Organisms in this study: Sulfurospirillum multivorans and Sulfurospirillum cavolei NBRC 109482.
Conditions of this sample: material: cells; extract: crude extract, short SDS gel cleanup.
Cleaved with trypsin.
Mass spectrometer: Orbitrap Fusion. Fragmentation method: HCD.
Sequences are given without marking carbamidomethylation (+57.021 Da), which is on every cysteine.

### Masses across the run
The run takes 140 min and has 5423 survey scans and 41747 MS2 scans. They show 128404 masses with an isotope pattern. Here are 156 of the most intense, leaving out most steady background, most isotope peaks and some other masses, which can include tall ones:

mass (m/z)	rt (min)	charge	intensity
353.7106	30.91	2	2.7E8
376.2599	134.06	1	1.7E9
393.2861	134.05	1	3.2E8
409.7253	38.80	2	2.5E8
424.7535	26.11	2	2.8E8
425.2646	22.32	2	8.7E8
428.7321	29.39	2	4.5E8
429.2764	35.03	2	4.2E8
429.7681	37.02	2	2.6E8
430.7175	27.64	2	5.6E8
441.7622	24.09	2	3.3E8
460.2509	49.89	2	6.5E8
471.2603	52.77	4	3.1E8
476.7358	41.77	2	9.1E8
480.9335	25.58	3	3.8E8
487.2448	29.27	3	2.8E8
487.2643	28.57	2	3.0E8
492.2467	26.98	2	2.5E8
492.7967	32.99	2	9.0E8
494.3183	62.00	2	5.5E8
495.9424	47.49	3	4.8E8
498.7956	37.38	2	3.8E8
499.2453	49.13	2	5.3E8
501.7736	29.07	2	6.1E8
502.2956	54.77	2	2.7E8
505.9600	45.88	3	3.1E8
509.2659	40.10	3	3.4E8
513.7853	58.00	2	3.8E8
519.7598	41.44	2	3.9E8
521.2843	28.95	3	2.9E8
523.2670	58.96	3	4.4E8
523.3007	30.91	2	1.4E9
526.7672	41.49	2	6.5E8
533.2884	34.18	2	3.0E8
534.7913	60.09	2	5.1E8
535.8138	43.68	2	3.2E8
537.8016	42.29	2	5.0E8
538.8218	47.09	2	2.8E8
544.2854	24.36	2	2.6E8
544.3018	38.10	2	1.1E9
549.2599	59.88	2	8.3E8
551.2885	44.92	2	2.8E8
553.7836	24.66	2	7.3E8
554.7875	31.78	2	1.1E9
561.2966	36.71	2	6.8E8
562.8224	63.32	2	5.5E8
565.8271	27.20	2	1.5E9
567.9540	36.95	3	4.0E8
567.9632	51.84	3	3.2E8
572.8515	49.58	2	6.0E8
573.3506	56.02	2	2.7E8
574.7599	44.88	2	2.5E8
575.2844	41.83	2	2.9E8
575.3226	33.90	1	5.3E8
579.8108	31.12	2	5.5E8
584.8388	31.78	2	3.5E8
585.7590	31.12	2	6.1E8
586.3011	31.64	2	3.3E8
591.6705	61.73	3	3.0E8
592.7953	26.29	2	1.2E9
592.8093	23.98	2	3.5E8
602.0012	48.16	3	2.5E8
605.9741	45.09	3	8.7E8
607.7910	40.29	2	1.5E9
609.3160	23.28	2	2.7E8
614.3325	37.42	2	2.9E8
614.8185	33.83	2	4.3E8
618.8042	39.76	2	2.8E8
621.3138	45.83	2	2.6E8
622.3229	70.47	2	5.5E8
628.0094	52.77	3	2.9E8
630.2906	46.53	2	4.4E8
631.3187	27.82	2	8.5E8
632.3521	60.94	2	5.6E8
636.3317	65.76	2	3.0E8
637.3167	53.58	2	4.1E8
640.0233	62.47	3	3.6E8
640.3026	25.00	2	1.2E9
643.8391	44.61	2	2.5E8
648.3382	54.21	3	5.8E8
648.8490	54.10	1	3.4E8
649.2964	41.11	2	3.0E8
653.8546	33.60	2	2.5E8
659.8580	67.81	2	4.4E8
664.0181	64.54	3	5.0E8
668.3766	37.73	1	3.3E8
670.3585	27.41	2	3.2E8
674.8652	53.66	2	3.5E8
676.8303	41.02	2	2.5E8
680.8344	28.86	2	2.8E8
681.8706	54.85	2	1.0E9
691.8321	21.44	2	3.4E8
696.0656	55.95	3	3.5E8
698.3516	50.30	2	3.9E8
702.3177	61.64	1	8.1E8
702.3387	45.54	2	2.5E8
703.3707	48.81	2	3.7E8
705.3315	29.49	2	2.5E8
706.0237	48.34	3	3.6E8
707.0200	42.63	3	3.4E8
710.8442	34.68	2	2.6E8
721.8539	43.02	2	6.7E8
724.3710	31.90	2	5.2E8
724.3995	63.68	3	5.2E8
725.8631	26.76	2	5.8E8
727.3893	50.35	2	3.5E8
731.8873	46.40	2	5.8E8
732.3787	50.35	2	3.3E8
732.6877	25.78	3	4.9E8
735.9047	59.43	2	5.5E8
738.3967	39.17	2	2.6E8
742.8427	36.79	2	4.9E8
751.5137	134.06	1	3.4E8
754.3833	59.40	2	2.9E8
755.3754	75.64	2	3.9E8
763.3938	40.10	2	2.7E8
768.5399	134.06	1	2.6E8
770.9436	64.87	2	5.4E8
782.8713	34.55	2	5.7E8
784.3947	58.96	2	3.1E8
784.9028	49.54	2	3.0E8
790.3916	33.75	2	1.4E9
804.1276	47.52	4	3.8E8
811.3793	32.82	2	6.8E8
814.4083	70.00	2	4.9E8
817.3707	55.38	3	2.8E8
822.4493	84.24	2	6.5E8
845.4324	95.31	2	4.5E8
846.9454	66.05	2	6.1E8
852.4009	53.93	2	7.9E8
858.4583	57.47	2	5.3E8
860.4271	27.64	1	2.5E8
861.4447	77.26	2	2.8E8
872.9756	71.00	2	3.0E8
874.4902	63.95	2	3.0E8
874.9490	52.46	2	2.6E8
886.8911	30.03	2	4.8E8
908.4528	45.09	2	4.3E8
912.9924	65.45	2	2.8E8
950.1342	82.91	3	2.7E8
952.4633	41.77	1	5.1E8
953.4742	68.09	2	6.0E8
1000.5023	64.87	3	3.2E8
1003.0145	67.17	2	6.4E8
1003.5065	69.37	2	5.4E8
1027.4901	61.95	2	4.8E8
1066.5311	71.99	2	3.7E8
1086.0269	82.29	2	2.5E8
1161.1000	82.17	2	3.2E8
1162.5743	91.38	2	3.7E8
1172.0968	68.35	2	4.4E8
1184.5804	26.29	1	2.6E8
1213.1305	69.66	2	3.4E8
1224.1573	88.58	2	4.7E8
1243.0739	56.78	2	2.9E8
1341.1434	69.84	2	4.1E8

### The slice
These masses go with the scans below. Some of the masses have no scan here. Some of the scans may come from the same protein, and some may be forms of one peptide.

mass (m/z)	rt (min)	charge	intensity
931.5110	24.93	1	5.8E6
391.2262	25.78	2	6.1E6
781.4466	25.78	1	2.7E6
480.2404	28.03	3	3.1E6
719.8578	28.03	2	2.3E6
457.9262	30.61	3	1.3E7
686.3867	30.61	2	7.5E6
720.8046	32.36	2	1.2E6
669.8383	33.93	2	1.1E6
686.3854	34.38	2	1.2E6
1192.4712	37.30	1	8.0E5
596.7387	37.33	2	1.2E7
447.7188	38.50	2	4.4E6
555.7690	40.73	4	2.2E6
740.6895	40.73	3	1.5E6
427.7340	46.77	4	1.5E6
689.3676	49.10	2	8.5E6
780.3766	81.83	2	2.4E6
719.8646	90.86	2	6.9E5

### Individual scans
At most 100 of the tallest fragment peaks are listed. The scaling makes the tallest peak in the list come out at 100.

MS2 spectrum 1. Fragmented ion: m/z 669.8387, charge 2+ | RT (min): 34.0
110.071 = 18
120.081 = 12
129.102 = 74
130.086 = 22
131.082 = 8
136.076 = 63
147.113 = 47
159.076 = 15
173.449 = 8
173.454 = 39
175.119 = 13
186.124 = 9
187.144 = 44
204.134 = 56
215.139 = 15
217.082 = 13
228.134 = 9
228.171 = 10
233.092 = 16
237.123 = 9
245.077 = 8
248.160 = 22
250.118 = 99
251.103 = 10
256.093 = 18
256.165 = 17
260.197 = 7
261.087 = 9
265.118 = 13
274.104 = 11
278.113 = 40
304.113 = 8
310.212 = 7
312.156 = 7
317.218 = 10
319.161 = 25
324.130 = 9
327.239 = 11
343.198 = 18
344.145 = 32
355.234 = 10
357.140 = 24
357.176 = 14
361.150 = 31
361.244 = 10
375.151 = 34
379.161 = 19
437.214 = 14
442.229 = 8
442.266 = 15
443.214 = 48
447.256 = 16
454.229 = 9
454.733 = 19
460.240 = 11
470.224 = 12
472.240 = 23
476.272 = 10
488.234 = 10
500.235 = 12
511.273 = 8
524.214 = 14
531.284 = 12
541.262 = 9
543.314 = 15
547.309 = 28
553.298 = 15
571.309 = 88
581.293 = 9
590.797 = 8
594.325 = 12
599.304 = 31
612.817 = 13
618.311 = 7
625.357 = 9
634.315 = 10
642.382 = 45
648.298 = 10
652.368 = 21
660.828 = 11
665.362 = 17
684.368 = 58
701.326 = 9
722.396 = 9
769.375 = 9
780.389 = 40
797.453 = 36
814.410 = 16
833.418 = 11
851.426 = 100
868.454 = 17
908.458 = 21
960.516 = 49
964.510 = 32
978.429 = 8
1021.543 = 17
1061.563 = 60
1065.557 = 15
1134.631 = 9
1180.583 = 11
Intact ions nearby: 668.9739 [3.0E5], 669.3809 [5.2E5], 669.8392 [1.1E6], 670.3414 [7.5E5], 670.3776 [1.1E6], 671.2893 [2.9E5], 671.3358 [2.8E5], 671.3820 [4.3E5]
Ranking:
- NYTYIHADITK: 99%
Source protein: DUF234 domain-containing protein (SMUL_2915, A0AA86ANT5)
Matched peaks: 250.12: a_2 | 129.10: y_1-H2O | 136.08: immonium Y | 1061.56: y_9 | 684.37: y_6 | 960.52: y_8 | 147.11: y_1 | 278.11: b_2 | 797.45: y_7 | 361.15: b_3-H2O | 547.31: y_5 | 248.16: y_2 | 130.09: y_1-NH3 | 379.16: b_3 | 110.07: immonium H | 524.21: b_4-H2O | 437.21: int. IHAD | 612.82: y_10++ | 531.28: y_9++ | 660.83: precursor-H2O++ | 361.24: y_3 | 476.27: y_4 | 324.13: int. HAD | 541.26: int. YTYI | 261.09: b_2-NH3 | 978.43: b_8

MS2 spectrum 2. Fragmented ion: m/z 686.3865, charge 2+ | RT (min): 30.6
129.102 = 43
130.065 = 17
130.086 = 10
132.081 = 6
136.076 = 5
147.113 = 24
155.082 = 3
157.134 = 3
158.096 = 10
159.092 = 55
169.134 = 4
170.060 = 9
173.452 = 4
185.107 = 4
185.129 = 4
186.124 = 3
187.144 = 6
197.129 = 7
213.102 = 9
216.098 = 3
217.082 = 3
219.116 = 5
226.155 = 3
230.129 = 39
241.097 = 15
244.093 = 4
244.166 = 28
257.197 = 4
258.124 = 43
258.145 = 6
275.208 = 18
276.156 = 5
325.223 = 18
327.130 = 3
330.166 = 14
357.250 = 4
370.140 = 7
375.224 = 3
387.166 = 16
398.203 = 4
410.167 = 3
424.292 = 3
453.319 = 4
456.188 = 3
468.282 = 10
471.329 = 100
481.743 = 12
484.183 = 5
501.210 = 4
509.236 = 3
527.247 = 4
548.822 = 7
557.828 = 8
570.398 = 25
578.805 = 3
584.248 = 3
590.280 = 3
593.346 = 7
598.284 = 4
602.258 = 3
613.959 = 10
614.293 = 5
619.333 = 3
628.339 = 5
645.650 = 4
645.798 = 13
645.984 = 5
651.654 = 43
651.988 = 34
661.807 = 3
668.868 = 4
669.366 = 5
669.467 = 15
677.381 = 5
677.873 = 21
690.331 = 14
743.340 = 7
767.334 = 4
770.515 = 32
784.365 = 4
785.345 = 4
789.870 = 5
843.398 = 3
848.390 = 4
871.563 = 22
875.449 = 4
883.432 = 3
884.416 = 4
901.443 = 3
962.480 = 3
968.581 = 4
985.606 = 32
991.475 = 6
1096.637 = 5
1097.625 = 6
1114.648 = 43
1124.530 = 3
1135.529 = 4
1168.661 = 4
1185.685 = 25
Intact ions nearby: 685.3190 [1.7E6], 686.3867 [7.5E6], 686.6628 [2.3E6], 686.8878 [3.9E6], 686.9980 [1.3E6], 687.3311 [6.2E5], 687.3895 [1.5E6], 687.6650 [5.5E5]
Ranking:
- WAENTTVVPVKK: 99%
Source protein: C4-type zinc ribbon domain-containing protein (SMUL_2294, A0AA86APM3)
Matched peaks: 471.33: y_4 | 159.09: immonium W | 1114.65: y_10 | 258.12: b_2 | 129.10: y_1-H2O | 230.13: a_2 | 985.61: y_9 | 770.52: y_7 | 1185.69: y_11 | 570.40: y_5 | 147.11: y_1 | 871.56: y_8 | 677.87: precursor-NH3++ | 275.21: y_2 | 325.22: int. PVK | 387.17: b_3 | 669.47: y_6 | 130.09: y_1-NH3 | 557.83: y_10++ | 593.35: y_11++ | 548.82: y_10-H2O++ | 197.13: int. VP | 1097.63: y_10-NH3 | 1096.64: y_10-H2O | 677.38: precursor-H2O++ | 484.18: b_4-NH3 | 884.42: b_8-NH3 | 501.21: b_4 | 784.37: b_7-H2O | 169.13: int. VP-CO | 244.09: int. EN | 968.58: y_9-NH3 | 357.25: y_3-NH3 | 453.32: y_4-H2O | 257.20: y_2-H2O | 1168.66: y_11-NH3 | 785.35: b_7-NH3 | 216.10: int. NT | 901.44: b_8 | 424.29: int. VPVK | 602.26: b_5 | 584.25: b_5-H2O | 883.43: b_8-H2O

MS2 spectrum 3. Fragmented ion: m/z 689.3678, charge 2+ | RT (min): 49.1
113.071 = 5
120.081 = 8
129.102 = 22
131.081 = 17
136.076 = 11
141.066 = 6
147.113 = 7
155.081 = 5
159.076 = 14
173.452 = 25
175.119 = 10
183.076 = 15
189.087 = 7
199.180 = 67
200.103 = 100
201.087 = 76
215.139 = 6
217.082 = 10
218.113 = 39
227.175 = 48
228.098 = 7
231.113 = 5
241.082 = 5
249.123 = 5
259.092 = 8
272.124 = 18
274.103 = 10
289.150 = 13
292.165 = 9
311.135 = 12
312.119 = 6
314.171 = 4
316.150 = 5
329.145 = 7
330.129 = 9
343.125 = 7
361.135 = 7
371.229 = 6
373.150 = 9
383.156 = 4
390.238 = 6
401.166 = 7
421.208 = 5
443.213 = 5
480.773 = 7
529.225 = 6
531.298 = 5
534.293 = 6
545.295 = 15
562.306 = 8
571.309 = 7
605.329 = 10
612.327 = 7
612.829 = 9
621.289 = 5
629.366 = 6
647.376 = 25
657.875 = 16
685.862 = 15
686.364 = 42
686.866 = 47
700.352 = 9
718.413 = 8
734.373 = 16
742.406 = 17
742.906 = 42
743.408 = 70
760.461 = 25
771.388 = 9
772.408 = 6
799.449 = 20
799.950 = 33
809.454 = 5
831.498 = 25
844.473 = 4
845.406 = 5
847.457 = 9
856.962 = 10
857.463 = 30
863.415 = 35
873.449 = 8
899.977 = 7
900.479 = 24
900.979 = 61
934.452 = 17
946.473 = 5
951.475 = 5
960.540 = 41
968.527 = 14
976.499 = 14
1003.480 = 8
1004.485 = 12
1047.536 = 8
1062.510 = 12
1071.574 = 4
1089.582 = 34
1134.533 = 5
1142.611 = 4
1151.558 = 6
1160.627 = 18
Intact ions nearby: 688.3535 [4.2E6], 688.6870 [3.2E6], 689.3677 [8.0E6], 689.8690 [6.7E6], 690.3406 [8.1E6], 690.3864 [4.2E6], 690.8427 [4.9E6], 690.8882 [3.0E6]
Ranking:
- ILYKEIAEEAQA: 99%
Source protein: C4-type zinc ribbon domain-containing protein (SMUL_2294, A0AA86APM3)
Matched peaks: 200.10: y_2-H2O | 201.09: y_2-NH3 | 199.18: a_2 | 227.18: b_2 | 960.54: b_8 | 218.11: y_2 | 1089.58: b_9 | 760.46: b_6 | 647.38: b_5 | 831.50: b_7 | 272.12: y_3-NH3 | 1160.63: b_10 | 545.30: b_9++ | 289.15: y_3 | 311.14: int. EAQ-H2O | 136.08: immonium Y | 330.13: int. AEE | 401.17: y_4-NH3 | 480.77: b_8++ | 329.15: int. EAQ | 1151.56: y_10 | 312.12: int. AEE-H2O | 529.23: y_5-H2O | 534.29: int. LYKE | 371.23: int. KEI | 390.24: b_3 | 629.37: b_5-H2O | 443.21: int. EIAE | 1134.53: y_10-NH3 | 421.21: int. YKE | 314.17: int. EIA | 1071.57: b_9-H2O | 1142.61: b_10-H2O

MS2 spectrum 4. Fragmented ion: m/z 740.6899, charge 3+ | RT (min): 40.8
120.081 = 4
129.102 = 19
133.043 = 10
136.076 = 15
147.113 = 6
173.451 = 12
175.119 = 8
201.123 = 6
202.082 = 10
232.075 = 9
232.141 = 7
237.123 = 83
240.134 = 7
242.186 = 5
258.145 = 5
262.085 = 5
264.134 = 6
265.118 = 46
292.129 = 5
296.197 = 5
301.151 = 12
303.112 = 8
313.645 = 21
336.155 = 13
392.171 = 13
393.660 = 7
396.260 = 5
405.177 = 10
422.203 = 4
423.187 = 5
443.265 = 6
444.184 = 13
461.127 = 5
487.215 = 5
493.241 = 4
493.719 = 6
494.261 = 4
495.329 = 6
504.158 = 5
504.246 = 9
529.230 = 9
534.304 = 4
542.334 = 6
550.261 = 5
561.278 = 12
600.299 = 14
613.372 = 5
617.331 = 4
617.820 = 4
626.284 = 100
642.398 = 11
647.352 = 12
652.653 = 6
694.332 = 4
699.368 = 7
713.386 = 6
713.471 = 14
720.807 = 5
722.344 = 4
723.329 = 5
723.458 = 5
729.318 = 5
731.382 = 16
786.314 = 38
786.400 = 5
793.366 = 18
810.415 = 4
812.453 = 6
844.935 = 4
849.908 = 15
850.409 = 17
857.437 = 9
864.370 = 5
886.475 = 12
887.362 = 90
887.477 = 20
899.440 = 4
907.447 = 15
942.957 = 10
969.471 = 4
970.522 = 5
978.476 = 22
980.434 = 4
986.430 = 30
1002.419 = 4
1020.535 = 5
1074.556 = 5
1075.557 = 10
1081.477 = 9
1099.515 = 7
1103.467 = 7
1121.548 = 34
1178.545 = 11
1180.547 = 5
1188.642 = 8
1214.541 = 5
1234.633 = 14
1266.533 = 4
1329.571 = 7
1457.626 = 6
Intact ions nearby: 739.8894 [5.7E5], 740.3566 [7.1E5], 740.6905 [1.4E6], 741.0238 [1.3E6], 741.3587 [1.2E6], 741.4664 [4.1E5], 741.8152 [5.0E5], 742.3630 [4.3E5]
Ranking:
- TYASVLKQDDIVTCPHCGR: 99%
Source protein: C4-type zinc ribbon domain-containing protein (SMUL_2294, A0AA86APM3)
Matched peaks: 626.28: y_5 | 887.36: y_7 | 237.12: a_2 | 265.12: b_2 | 786.31: y_6 | 1121.55: b_10 | 986.43: y_8 | 978.48: y_17++ | 313.65: y_5++ | 793.37: y_13++ | 850.41: y_14++ iso1 | 136.08: immonium Y | 849.91: y_14++ | 1234.63: b_11 | 392.17: y_3 | 336.16: b_3 | 444.18: y_7++ | 561.28: b_10++ | 133.04: immonium C(cam) | 942.96: y_16++ | 405.18: b_4-H2O | 529.23: y_4 | 504.25: b_5-H2O | 175.12: y_1 | 240.13: int. ASV-H2O | 1099.52: y_9 | 1329.57: y_11 | 232.14: y_2 | 393.66: y_6++ | 201.12: int. VT | 493.72: y_8++ | 1457.63: y_12 | 652.65: y_17+++ | 550.26: y_9++ | 1214.54: y_10 | 242.19: int. LK | 487.22: int. KQDD | 258.15: int. ASV | 729.32: y_12++ | 423.19: b_4 | 262.09: int. TC | 720.81: y_12-NH3++ | 899.44: y_15++ | 617.33: b_6-H2O | 969.47: y_17-H2O++ | 617.82: b_11++

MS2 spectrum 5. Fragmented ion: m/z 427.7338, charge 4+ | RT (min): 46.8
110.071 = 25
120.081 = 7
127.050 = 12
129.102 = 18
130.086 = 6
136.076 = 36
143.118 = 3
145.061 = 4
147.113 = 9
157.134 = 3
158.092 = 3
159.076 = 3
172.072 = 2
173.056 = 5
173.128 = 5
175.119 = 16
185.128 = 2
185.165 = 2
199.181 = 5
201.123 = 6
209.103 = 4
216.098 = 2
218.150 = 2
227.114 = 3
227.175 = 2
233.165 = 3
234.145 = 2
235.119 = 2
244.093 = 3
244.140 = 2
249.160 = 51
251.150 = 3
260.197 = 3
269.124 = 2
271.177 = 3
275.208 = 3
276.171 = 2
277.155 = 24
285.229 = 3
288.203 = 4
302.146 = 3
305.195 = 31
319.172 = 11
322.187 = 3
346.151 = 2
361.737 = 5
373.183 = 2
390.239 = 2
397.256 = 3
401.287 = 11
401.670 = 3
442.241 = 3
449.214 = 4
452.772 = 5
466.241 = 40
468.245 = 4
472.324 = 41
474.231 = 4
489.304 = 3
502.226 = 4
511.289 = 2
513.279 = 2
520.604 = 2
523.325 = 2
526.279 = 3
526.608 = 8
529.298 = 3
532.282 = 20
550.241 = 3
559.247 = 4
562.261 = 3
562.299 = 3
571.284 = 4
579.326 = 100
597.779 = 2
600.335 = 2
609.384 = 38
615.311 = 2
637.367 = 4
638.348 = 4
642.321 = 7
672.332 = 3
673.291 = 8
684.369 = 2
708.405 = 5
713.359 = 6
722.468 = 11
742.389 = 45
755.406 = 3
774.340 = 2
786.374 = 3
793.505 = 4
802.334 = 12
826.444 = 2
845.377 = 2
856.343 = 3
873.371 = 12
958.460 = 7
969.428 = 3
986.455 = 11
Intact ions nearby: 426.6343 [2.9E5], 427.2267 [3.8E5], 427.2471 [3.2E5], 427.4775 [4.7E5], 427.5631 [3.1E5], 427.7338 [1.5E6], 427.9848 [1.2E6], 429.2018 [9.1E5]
Ranking:
- LSREEGNEALHALLR: 99%
Source protein: DUF234 domain-containing protein (SMUL_2915, A0AA86ANT5)
Matched peaks: 472.32: y_4 | 609.38: y_5 | 305.20: y_5++ | 110.07: immonium H | 532.28: y_14+++ | 175.12: y_1 | 722.47: y_6 | 401.29: y_3 | 986.46: b_9 | 958.46: a_9 | 201.12: b_2 | 361.74: y_6++ | 173.13: a_2 | 452.77: y_8-H2O++ | 502.23: int. SREE | 793.51: y_7 | 288.20: y_2 | 322.19: int. ALH | 969.43: b_9-NH3 | 158.09: y_1-NH3 | 397.26: y_7++ | 271.18: y_2-NH3 | 672.33: b_6 | 786.37: b_7 | 615.31: b_5 | 373.18: int. SRE
Probable second peptide in the scan: GDAAGRLDELANTFKK [z=4] - 147.11: y_1 | 173.06: b_2 | 244.09: b_3 | 275.21: y_2 | 523.33: y_4 | 637.37: y_5 | 708.41: y_6

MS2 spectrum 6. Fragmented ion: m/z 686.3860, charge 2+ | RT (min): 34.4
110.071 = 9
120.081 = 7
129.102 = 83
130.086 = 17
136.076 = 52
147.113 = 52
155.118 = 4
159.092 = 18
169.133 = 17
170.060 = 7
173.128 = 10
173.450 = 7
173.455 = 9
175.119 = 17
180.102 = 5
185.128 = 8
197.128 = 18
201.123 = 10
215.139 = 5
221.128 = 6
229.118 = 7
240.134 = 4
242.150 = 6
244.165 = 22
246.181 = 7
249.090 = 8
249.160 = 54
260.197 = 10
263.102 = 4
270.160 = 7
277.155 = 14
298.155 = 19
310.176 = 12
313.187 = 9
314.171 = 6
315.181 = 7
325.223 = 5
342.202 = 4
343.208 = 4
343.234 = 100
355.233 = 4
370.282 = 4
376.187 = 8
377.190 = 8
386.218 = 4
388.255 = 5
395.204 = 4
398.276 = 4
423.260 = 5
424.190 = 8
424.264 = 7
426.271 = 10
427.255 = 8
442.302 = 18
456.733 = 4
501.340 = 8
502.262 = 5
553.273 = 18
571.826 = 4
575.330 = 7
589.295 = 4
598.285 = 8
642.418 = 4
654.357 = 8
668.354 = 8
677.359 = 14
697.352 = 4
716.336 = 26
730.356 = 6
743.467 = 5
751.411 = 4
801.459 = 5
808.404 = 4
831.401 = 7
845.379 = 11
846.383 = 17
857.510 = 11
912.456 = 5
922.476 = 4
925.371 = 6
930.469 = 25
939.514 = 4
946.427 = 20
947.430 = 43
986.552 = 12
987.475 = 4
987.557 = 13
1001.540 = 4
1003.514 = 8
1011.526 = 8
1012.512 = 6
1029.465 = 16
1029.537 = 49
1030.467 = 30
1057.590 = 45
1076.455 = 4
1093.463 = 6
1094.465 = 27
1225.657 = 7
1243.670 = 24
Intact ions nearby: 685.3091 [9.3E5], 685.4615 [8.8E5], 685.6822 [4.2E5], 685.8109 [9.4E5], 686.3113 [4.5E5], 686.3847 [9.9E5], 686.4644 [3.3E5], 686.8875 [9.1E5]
Ranking:
- KWAENTTVVPVK: 99%
Source protein: C4-type zinc ribbon domain-containing protein (SMUL_2294, A0AA86APM3)
Matched peaks: 343.23: y_3 | 129.10: y_1-H2O | 147.11: y_1 | 1029.54: b_9 | 1057.59: y_10 | 930.47: b_8 | 1243.67: y_11 | 298.16: b_2-NH3 | 442.30: y_4 | 159.09: immonium W | 130.09: y_1-NH3 | 987.56: y_9 iso1 | 986.55: y_9 | 857.51: y_8 | 1011.53: b_9-H2O | 1225.66: b_11 | 315.18: b_2 | 246.18: y_2 | 831.40: b_7 | 730.36: b_6 | 1012.51: b_9-NH3 | 912.46: b_8-H2O | 743.47: y_7 | 325.22: y_3-H2O | 456.73: b_8-H2O++ | 642.42: y_6 | 386.22: b_3 | 1001.54: a_9

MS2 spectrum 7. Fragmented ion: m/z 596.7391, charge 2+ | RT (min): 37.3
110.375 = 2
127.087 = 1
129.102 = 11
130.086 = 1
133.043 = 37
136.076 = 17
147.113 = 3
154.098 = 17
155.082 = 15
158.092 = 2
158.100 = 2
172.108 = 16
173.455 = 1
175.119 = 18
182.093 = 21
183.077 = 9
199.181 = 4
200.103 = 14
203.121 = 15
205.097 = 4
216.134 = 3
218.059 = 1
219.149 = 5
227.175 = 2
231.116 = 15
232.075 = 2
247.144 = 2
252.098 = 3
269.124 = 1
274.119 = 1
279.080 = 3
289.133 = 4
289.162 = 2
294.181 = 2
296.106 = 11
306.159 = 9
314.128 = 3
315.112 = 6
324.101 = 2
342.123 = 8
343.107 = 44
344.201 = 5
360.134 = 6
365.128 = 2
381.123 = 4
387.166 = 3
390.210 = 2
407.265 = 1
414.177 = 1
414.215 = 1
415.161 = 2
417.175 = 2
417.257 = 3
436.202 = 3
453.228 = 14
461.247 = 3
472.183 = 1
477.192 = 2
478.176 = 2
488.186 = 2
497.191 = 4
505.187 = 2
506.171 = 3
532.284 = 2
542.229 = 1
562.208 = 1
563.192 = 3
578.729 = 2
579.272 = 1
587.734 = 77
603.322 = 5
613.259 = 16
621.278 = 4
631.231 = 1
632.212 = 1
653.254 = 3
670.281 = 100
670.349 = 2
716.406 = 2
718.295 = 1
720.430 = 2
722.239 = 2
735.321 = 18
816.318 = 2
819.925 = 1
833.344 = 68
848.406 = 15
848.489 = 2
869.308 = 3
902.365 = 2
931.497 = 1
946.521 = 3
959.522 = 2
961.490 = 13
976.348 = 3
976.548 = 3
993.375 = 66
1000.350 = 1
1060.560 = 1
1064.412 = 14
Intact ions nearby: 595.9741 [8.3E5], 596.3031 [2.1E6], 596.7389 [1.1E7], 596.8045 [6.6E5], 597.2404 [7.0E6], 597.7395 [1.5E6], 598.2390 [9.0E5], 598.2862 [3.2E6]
Ranking:
- QACYGCFMR: 99%
Source protein: C4-type zinc ribbon domain-containing protein (SMUL_2294, A0AA86APM3)
Matched peaks: 670.28: y_5 | 587.73: precursor-H2O++ | 833.34: y_6 | 993.38: y_7 | 343.11: b_3-NH3 | 133.04: immonium C(cam) | 182.09: b_2-H2O | 175.12: y_1 | 136.08: immonium Y | 613.26: y_4 | 172.11: a_2 | 200.10: b_2 | 1064.41: y_8 | 453.23: y_3 | 296.11: int. CY-CO | 306.16: y_2 | 183.08: b_2-NH3 | 342.12: b_3-H2O | 360.13: b_3 | 497.19: y_7++ | 289.13: y_2-NH3 | 381.12: int. CYG | 976.35: y_7-NH3 | 869.31: b_7-H2O | 563.19: b_5-NH3 | 506.17: b_4-NH3 | 653.25: y_5-NH3 | 436.20: y_3-NH3 | 722.24: b_6-H2O | 365.13: int. GCF | 816.32: y_6-NH3 | 158.09: y_1-NH3 | 324.10: int. CY | 417.18: y_6++ | 232.08: int. AC | 505.19: b_4-H2O | 218.06: int. GC | 1000.35: b_8-H2O | 562.21: b_5-H2O
Probable second peptide in the scan: MVIINCATGGR [z=2] - 231.12: b_2 | 289.16: y_3 | 344.20: b_3 | 390.21: y_4 | 461.25: y_5 | 621.28: y_6 | 735.32: y_7 | 848.41: y_8 | 961.49: y_9 | 1060.56: y_10

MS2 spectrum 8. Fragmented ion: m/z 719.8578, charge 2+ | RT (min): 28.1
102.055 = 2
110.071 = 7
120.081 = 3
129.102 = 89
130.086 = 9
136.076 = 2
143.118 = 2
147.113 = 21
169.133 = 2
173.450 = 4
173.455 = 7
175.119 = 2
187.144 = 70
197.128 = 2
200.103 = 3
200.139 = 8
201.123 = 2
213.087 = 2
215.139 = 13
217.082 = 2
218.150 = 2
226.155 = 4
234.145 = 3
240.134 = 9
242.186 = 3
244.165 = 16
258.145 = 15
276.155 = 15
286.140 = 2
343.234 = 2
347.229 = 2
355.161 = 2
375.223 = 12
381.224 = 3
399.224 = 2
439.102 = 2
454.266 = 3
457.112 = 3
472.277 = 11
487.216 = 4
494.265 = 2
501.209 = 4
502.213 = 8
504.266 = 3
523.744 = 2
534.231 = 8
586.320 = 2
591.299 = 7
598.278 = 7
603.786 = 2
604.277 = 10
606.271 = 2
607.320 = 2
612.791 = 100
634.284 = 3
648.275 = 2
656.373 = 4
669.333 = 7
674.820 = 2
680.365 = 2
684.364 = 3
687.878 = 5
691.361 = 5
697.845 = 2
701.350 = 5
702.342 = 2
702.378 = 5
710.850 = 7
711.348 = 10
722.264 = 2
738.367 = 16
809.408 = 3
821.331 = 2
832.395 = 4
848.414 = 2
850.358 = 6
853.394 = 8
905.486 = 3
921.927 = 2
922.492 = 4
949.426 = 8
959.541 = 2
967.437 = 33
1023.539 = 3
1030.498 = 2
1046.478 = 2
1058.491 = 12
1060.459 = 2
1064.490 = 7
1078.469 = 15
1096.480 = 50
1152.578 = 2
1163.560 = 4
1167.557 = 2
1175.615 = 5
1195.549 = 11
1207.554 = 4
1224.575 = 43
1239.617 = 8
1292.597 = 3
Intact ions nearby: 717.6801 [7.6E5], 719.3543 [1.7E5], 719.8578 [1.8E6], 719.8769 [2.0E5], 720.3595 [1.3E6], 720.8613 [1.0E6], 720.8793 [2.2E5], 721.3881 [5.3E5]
Ranking:
- TIKENDFSEVEK: 99%
Source protein: DUF234 domain-containing protein (SMUL_2915, A0AA86ANT5)
Matched peaks: 612.79: y_10++ | 129.10: y_1-H2O | 187.14: a_2 | 1096.48: y_9 | 1224.58: y_10 | 967.44: y_8 | 147.11: y_1 | 738.37: y_6 | 276.16: y_2 | 1078.47: y_9-H2O | 258.15: y_2-H2O | 215.14: b_2 | 375.22: y_3 | 472.28: b_4 | 604.28: y_10-NH3++ | 711.35: precursor-NH3++ | 130.09: y_1-NH3 | 853.39: y_7 | 949.43: y_8-H2O | 591.30: y_5 | 669.33: y_11++ | 710.85: precursor-H2O++ | 1064.49: b_9 | 701.35: b_6 | 1207.55: y_10-NH3 | 1163.56: b_10 | 487.22: int. KEND | 504.27: y_4 | 242.19: int. IK | 120.08: immonium F | 1292.60: b_11 | 454.27: b_4-H2O | 586.32: b_5 | 343.23: b_3 | 603.79: y_10-H2O++ | 1046.48: b_9-H2O | 197.13: b_2-H2O | 217.08: int. SE | 523.74: b_9-H2O++ | 848.41: b_7 | 102.06: immonium E

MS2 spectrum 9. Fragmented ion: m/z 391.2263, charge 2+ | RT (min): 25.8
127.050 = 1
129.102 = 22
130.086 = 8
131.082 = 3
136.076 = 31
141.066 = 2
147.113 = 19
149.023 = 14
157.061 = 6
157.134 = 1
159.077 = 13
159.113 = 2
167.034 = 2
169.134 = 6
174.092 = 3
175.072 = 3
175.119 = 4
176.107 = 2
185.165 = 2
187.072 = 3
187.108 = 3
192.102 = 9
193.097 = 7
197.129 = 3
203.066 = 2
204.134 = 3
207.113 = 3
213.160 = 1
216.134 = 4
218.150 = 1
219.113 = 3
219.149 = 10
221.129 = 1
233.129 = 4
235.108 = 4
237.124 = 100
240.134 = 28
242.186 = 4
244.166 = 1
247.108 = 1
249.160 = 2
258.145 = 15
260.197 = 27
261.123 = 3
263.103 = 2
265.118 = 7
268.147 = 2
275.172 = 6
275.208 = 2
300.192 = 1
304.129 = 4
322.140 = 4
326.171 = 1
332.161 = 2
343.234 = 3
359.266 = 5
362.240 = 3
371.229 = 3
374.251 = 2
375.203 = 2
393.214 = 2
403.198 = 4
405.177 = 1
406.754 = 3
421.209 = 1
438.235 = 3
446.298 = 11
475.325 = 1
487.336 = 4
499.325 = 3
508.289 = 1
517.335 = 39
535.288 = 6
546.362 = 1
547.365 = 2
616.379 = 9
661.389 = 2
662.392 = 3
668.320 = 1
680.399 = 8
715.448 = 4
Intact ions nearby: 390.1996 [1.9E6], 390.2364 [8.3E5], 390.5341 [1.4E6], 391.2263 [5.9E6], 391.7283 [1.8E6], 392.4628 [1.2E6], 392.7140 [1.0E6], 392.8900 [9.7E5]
Ranking:
- TYASVLK: 99%
Source protein: C4-type zinc ribbon domain-containing protein (SMUL_2294, A0AA86APM3)
Matched peaks: 237.12: a_2 | 517.34: y_5 | 136.08: immonium Y | 240.13: int. ASV-H2O | 260.20: y_2 | 129.10: y_1-H2O | 147.11: y_1 | 258.15: int. ASV | 159.08: int. AS | 446.30: y_4 | 680.40: y_6 | 130.09: y_1-NH3 | 265.12: b_2 | 359.27: y_3 | 235.11: int. YA | 242.19: y_2-H2O | 304.13: int. YAS-H2O | 322.14: int. YAS | 207.11: int. YA-CO | 371.23: int. ASVL | 187.11: int. SV | 499.33: y_5-H2O | 131.08: int. AS-CO | 662.39: y_6-H2O | 141.07: int. AS-H2O | 185.17: int. VL-CO | 159.11: int. SV-CO | 300.19: int. SVL | 421.21: int. YASV | 405.18: b_4-H2O | 247.11: b_2-H2O | 213.16: int. VL

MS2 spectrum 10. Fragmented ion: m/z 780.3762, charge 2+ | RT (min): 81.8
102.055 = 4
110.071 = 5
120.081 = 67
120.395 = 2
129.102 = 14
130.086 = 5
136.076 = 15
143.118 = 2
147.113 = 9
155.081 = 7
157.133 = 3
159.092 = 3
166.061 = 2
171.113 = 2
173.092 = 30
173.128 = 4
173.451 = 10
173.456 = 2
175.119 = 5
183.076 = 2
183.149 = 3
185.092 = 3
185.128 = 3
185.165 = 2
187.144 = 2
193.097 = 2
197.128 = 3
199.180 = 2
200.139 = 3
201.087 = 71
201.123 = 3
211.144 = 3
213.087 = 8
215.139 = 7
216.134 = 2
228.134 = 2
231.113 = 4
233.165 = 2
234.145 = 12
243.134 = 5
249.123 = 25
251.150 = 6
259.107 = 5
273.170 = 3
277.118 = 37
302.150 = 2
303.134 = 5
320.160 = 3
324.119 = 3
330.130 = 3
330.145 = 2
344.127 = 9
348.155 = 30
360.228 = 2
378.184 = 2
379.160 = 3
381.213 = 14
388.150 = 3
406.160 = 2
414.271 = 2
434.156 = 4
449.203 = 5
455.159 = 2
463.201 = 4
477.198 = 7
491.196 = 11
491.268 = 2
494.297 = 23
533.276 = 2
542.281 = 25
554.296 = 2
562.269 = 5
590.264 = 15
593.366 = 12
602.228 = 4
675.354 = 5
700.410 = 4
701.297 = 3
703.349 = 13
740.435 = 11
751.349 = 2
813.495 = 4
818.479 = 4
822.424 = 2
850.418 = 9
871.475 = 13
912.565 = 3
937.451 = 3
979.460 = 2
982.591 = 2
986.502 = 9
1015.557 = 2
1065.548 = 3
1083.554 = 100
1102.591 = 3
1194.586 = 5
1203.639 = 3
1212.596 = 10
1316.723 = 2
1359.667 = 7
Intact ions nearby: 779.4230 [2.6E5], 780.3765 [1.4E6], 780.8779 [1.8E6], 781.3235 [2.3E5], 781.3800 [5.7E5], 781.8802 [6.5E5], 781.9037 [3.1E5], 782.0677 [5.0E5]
Ranking:
- AEFEPDMFVLFSK: 99%
Source protein: DUF234 domain-containing protein (SMUL_2915, A0AA86ANT5)
Matched peaks: 1083.55: y_9 | 201.09: b_2 | 120.08: immonium F | 277.12: int. EF | 348.16: b_3 | 173.09: a_2 | 249.12: int. EF-CO | 542.28: y_9++ | 494.30: y_4 | 590.26: int. PDMFV | 129.10: y_1-H2O | 381.21: y_3 | 703.35: int. PDMFVL | 871.48: y_7 | 234.15: y_2 | 593.37: y_5 | 740.44: y_6 | 491.20: int. PDMF | 1212.60: y_10 | 986.50: y_8 | 147.11: y_1 | 344.13: int. PDM | 213.09: int. PD | 1359.67: y_11 | 477.20: b_4 | 259.11: int. EF-H2O | 449.20: a_4 | 1194.59: y_10-H2O | 130.09: y_1-NH3 | 102.06: immonium E | 388.15: int. EFE-H2O | 320.16: a_3 | 185.09: int. PD-CO | 1065.55: y_9-H2O | 378.18: int. MFV | 330.15: b_3-H2O | 360.23: int. FVL | 406.16: int. EFE | 216.13: y_2-H2O | 491.27: int. MFVL | 533.28: y_9-H2O++ | 183.08: b_2-H2O

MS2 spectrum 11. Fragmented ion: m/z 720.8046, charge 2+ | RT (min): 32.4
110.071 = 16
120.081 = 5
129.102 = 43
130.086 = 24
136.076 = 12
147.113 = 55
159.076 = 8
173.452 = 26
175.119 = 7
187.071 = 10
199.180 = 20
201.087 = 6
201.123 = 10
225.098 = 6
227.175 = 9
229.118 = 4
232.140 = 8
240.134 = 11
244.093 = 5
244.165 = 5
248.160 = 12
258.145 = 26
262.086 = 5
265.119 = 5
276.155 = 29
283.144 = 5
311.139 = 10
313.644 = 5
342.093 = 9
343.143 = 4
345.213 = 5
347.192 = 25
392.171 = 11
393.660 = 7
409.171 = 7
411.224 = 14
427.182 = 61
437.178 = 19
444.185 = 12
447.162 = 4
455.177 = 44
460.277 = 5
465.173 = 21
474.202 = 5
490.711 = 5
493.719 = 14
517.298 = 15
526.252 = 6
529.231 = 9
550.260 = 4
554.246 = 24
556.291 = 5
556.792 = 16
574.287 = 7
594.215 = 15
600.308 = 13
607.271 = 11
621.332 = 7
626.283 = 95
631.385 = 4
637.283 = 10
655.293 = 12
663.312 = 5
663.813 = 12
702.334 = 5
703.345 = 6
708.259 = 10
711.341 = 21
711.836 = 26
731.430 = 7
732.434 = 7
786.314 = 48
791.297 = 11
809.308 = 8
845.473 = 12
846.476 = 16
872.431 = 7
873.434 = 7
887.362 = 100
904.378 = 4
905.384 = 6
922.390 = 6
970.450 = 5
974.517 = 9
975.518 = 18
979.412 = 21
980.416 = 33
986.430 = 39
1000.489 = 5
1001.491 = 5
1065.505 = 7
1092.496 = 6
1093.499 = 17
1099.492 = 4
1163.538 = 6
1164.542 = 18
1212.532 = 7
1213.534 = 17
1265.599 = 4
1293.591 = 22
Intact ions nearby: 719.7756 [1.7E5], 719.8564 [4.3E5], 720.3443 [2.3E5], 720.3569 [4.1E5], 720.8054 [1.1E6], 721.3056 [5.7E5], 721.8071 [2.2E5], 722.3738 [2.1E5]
Compared with scan 4, the neutral mass is about 779.45 Da lighter. The peaks in common include scan 4's y_5, y_6, y_6++, y_7, y_7++, y_8, y_8++ and y_9++. Moved by the same mass: scan 4's b_10 to 342.09 (b_3 here), b_11 to 455.18 (b_4 here).
Ranking:
- (pyro)-QDDIVTCPHCGR: 99%
Source protein: C4-type zinc ribbon domain-containing protein (SMUL_2294, A0AA86APM3)
Matched peaks: 887.36: y_7 | 626.28: y_5 | 427.18: a_4 | 786.31: y_6 | 455.18: b_4 | 986.43: y_8 | 554.25: b_5 | 110.07: immonium H | 493.72: y_8++ | 444.19: y_7++ | 655.29: b_6 | 392.17: y_3 | 637.28: b_6-H2O | 529.23: y_4 | 342.09: b_3 | 232.14: y_2 | 175.12: y_1 | 393.66: y_6++ | 526.25: a_5 | 550.26: y_9++

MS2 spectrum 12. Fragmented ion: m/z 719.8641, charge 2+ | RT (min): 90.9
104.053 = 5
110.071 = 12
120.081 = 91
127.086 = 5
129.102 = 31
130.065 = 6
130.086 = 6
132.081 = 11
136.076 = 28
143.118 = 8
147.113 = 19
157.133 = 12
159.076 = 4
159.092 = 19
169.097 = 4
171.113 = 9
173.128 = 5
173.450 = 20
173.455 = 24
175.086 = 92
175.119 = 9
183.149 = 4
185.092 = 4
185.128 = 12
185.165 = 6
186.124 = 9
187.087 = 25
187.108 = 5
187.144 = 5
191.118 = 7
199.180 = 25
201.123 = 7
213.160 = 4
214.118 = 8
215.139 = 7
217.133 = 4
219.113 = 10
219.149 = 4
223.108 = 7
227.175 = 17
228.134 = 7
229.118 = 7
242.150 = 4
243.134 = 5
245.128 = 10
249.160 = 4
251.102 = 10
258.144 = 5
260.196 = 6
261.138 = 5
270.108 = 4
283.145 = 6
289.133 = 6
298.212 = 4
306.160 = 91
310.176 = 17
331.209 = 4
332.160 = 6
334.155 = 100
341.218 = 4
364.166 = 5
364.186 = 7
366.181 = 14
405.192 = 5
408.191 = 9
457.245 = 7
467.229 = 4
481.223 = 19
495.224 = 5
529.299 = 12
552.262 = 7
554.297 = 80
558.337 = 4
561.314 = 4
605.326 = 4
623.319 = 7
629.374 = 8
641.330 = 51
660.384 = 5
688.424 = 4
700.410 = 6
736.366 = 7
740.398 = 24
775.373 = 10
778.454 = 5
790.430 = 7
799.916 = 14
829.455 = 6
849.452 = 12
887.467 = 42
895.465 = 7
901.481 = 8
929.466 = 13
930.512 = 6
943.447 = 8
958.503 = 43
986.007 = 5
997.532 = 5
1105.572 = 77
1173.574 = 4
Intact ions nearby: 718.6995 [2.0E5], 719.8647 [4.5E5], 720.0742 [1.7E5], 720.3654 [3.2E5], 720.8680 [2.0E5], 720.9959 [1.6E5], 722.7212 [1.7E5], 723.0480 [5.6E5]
Ranking:
- FWFAFVSPFYK: 99%
Source protein: DUF234 domain-containing protein (SMUL_2915, A0AA86ANT5)
Matched peaks: 334.16: b_2 | 306.16: a_2 | 120.08: immonium F | 554.30: y_4 | 1105.57: y_9 | 641.33: y_5 | 958.50: y_8 | 887.47: y_7 | 129.10: y_1-H2O | 136.08: immonium Y | 740.40: y_6 | 159.09: immonium W | 147.11: y_1 | 481.22: b_3 | 310.18: y_2 | 366.18: int. FAF | 245.13: int. PF | 219.11: int. FA | 408.19: int. PFY | 552.26: b_4 | 191.12: int. FA-CO | 457.25: y_3 | 623.32: y_5-H2O | 332.16: int. SPF | 130.09: y_1-NH3 | 405.19: int. WFA | 495.22: int. SPFY | 187.11: int. VS | 217.13: int. PF-CO | 169.10: int. VS-H2O | 185.09: int. SP

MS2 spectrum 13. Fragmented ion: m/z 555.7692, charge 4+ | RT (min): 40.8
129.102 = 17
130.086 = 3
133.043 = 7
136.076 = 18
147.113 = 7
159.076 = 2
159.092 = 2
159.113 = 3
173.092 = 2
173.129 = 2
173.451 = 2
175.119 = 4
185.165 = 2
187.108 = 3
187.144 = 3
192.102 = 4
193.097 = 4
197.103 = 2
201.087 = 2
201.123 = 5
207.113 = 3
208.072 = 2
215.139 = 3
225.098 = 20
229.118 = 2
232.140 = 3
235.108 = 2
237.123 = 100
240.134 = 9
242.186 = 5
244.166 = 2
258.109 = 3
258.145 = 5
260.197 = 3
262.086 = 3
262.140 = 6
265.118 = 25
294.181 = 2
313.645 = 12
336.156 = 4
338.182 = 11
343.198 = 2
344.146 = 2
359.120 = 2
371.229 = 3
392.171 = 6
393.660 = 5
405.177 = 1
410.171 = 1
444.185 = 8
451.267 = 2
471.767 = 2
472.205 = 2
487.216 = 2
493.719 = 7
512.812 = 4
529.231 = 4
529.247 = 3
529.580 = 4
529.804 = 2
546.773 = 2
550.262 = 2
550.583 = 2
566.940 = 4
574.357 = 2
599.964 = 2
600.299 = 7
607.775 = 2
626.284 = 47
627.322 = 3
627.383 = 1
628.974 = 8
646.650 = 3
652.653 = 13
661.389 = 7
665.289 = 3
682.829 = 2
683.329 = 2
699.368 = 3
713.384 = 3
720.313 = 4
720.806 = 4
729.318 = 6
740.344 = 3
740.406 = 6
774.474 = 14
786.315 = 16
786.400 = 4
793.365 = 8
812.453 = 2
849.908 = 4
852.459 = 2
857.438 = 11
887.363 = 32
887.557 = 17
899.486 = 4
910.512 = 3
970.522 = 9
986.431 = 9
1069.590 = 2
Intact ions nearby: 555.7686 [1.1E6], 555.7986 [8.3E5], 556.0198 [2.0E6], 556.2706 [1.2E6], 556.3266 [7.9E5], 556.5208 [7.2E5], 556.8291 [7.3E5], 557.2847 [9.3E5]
Same neutral mass as scan 4, at another charge and at about the same time. The peaks in common include that scan's y_7++, y_8, y_8++, y_9++, y_12++, y_13++, y_14++ and y_17+++.
Ranking:
- TYASVLKQDDIVTCPHCGR: 99%
Source protein: C4-type zinc ribbon domain-containing protein (SMUL_2294, A0AA86APM3)
Matched peaks: 237.12: a_2 | 626.28: y_5 | 887.36: y_7 | 265.12: b_2 | 136.08: immonium Y | 786.32: y_6 | 652.65: y_17+++ | 313.65: y_5++ | 240.13: int. ASV-H2O | 986.43: y_8 | 444.19: y_7++ | 628.97: y_16+++ | 793.37: y_13++ | 133.04: immonium C(cam) | 493.72: y_8++ | 729.32: y_12++ | 392.17: y_3 | 242.19: int. LK | 201.12: int. VT | 258.15: int. ASV | 393.66: y_6++ | 720.81: y_12-NH3++ | 529.23: y_4 | 849.91: y_14++ | 566.94: y_14+++ | 336.16: b_3 | 529.58: y_13+++ iso1 | 720.31: y_12-H2O++ | 175.12: y_1 | 371.23: int. ASVL | 159.11: int. SV-CO | 529.25: y_13+++ | 665.29: y_11++ | 262.09: int. TC | 207.11: int. YA-CO | 232.14: y_2 | 187.11: int. SV | 159.08: int. AS | 487.22: int. KQDD | 359.12: int. QDD | 550.26: y_9++ | 229.12: int. DI | 472.21: int. QDDI | 173.13: int. VT-CO | 235.11: int. YA | 344.15: int. DDI | 599.96: y_15+++ | 607.78: y_10++ | 405.18: b_4-H2O
Probable second peptide in the scan: SHLLSGSGLLK [z=2] - 147.11: y_1 | 225.10: b_2 | 260.20: y_2 | 338.18: b_3 | 451.27: b_4 | 574.36: y_6 | 661.39: y_7 | 774.47: y_8 | 852.46: b_9 | 887.56: y_9

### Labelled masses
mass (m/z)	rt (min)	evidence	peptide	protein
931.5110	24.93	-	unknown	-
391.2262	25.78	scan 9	TYASVLK	C4-type zinc ribbon domain-containing protein (A0AA86APM3)
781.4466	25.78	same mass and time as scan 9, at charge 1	TYASVLK	C4-type zinc ribbon domain-containing protein (A0AA86APM3)
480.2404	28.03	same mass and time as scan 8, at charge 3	TIKENDFSEVEK	DUF234 domain-containing protein (A0AA86ANT5)
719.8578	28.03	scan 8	TIKENDFSEVEK	DUF234 domain-containing protein (A0AA86ANT5)
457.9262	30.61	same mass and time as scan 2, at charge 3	WAENTTVVPVKK	C4-type zinc ribbon domain-containing protein (A0AA86APM3)
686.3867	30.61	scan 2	WAENTTVVPVKK	C4-type zinc ribbon domain-containing protein (A0AA86APM3)
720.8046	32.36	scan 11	(pyro)-QDDIVTCPHCGR	C4-type zinc ribbon domain-containing protein (A0AA86APM3)
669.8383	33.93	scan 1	NYTYIHADITK	DUF234 domain-containing protein (A0AA86ANT5)
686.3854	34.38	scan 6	KWAENTTVVPVK	C4-type zinc ribbon domain-containing protein (A0AA86APM3)
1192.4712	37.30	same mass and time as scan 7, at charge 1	QACYGCFMR	C4-type zinc ribbon domain-containing protein (A0AA86APM3)
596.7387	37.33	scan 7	QACYGCFMR	C4-type zinc ribbon domain-containing protein (A0AA86APM3)
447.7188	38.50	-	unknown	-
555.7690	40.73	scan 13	TYASVLKQDDIVTCPHCGR	C4-type zinc ribbon domain-containing protein (A0AA86APM3)
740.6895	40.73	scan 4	TYASVLKQDDIVTCPHCGR	C4-type zinc ribbon domain-containing protein (A0AA86APM3)
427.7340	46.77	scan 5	LSREEGNEALHALLR	DUF234 domain-containing protein (A0AA86ANT5)
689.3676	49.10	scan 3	ILYKEIAEEAQA	C4-type zinc ribbon domain-containing protein (A0AA86APM3)
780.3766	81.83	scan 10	AEFEPDMFVLFSK	DUF234 domain-containing protein (A0AA86ANT5)
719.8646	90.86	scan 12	FWFAFVSPFYK	DUF234 domain-containing protein (A0AA86ANT5)

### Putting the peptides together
- Scans 1, 5, 8, 10 and 12: 5 peptides of DUF234 domain-containing protein (SMUL_2915, A0AA86ANT5). These scans cover residues 57-67, 98-112, 145-167 and 249-261 of its 304 residues.
- Scans 2, 3, 4, 6, 7, 9, 11 and 13: 7 peptides of C4-type zinc ribbon domain-containing protein (SMUL_2294, A0AA86APM3). These scans cover residues 184-205 and 210-240 of its 240 residues.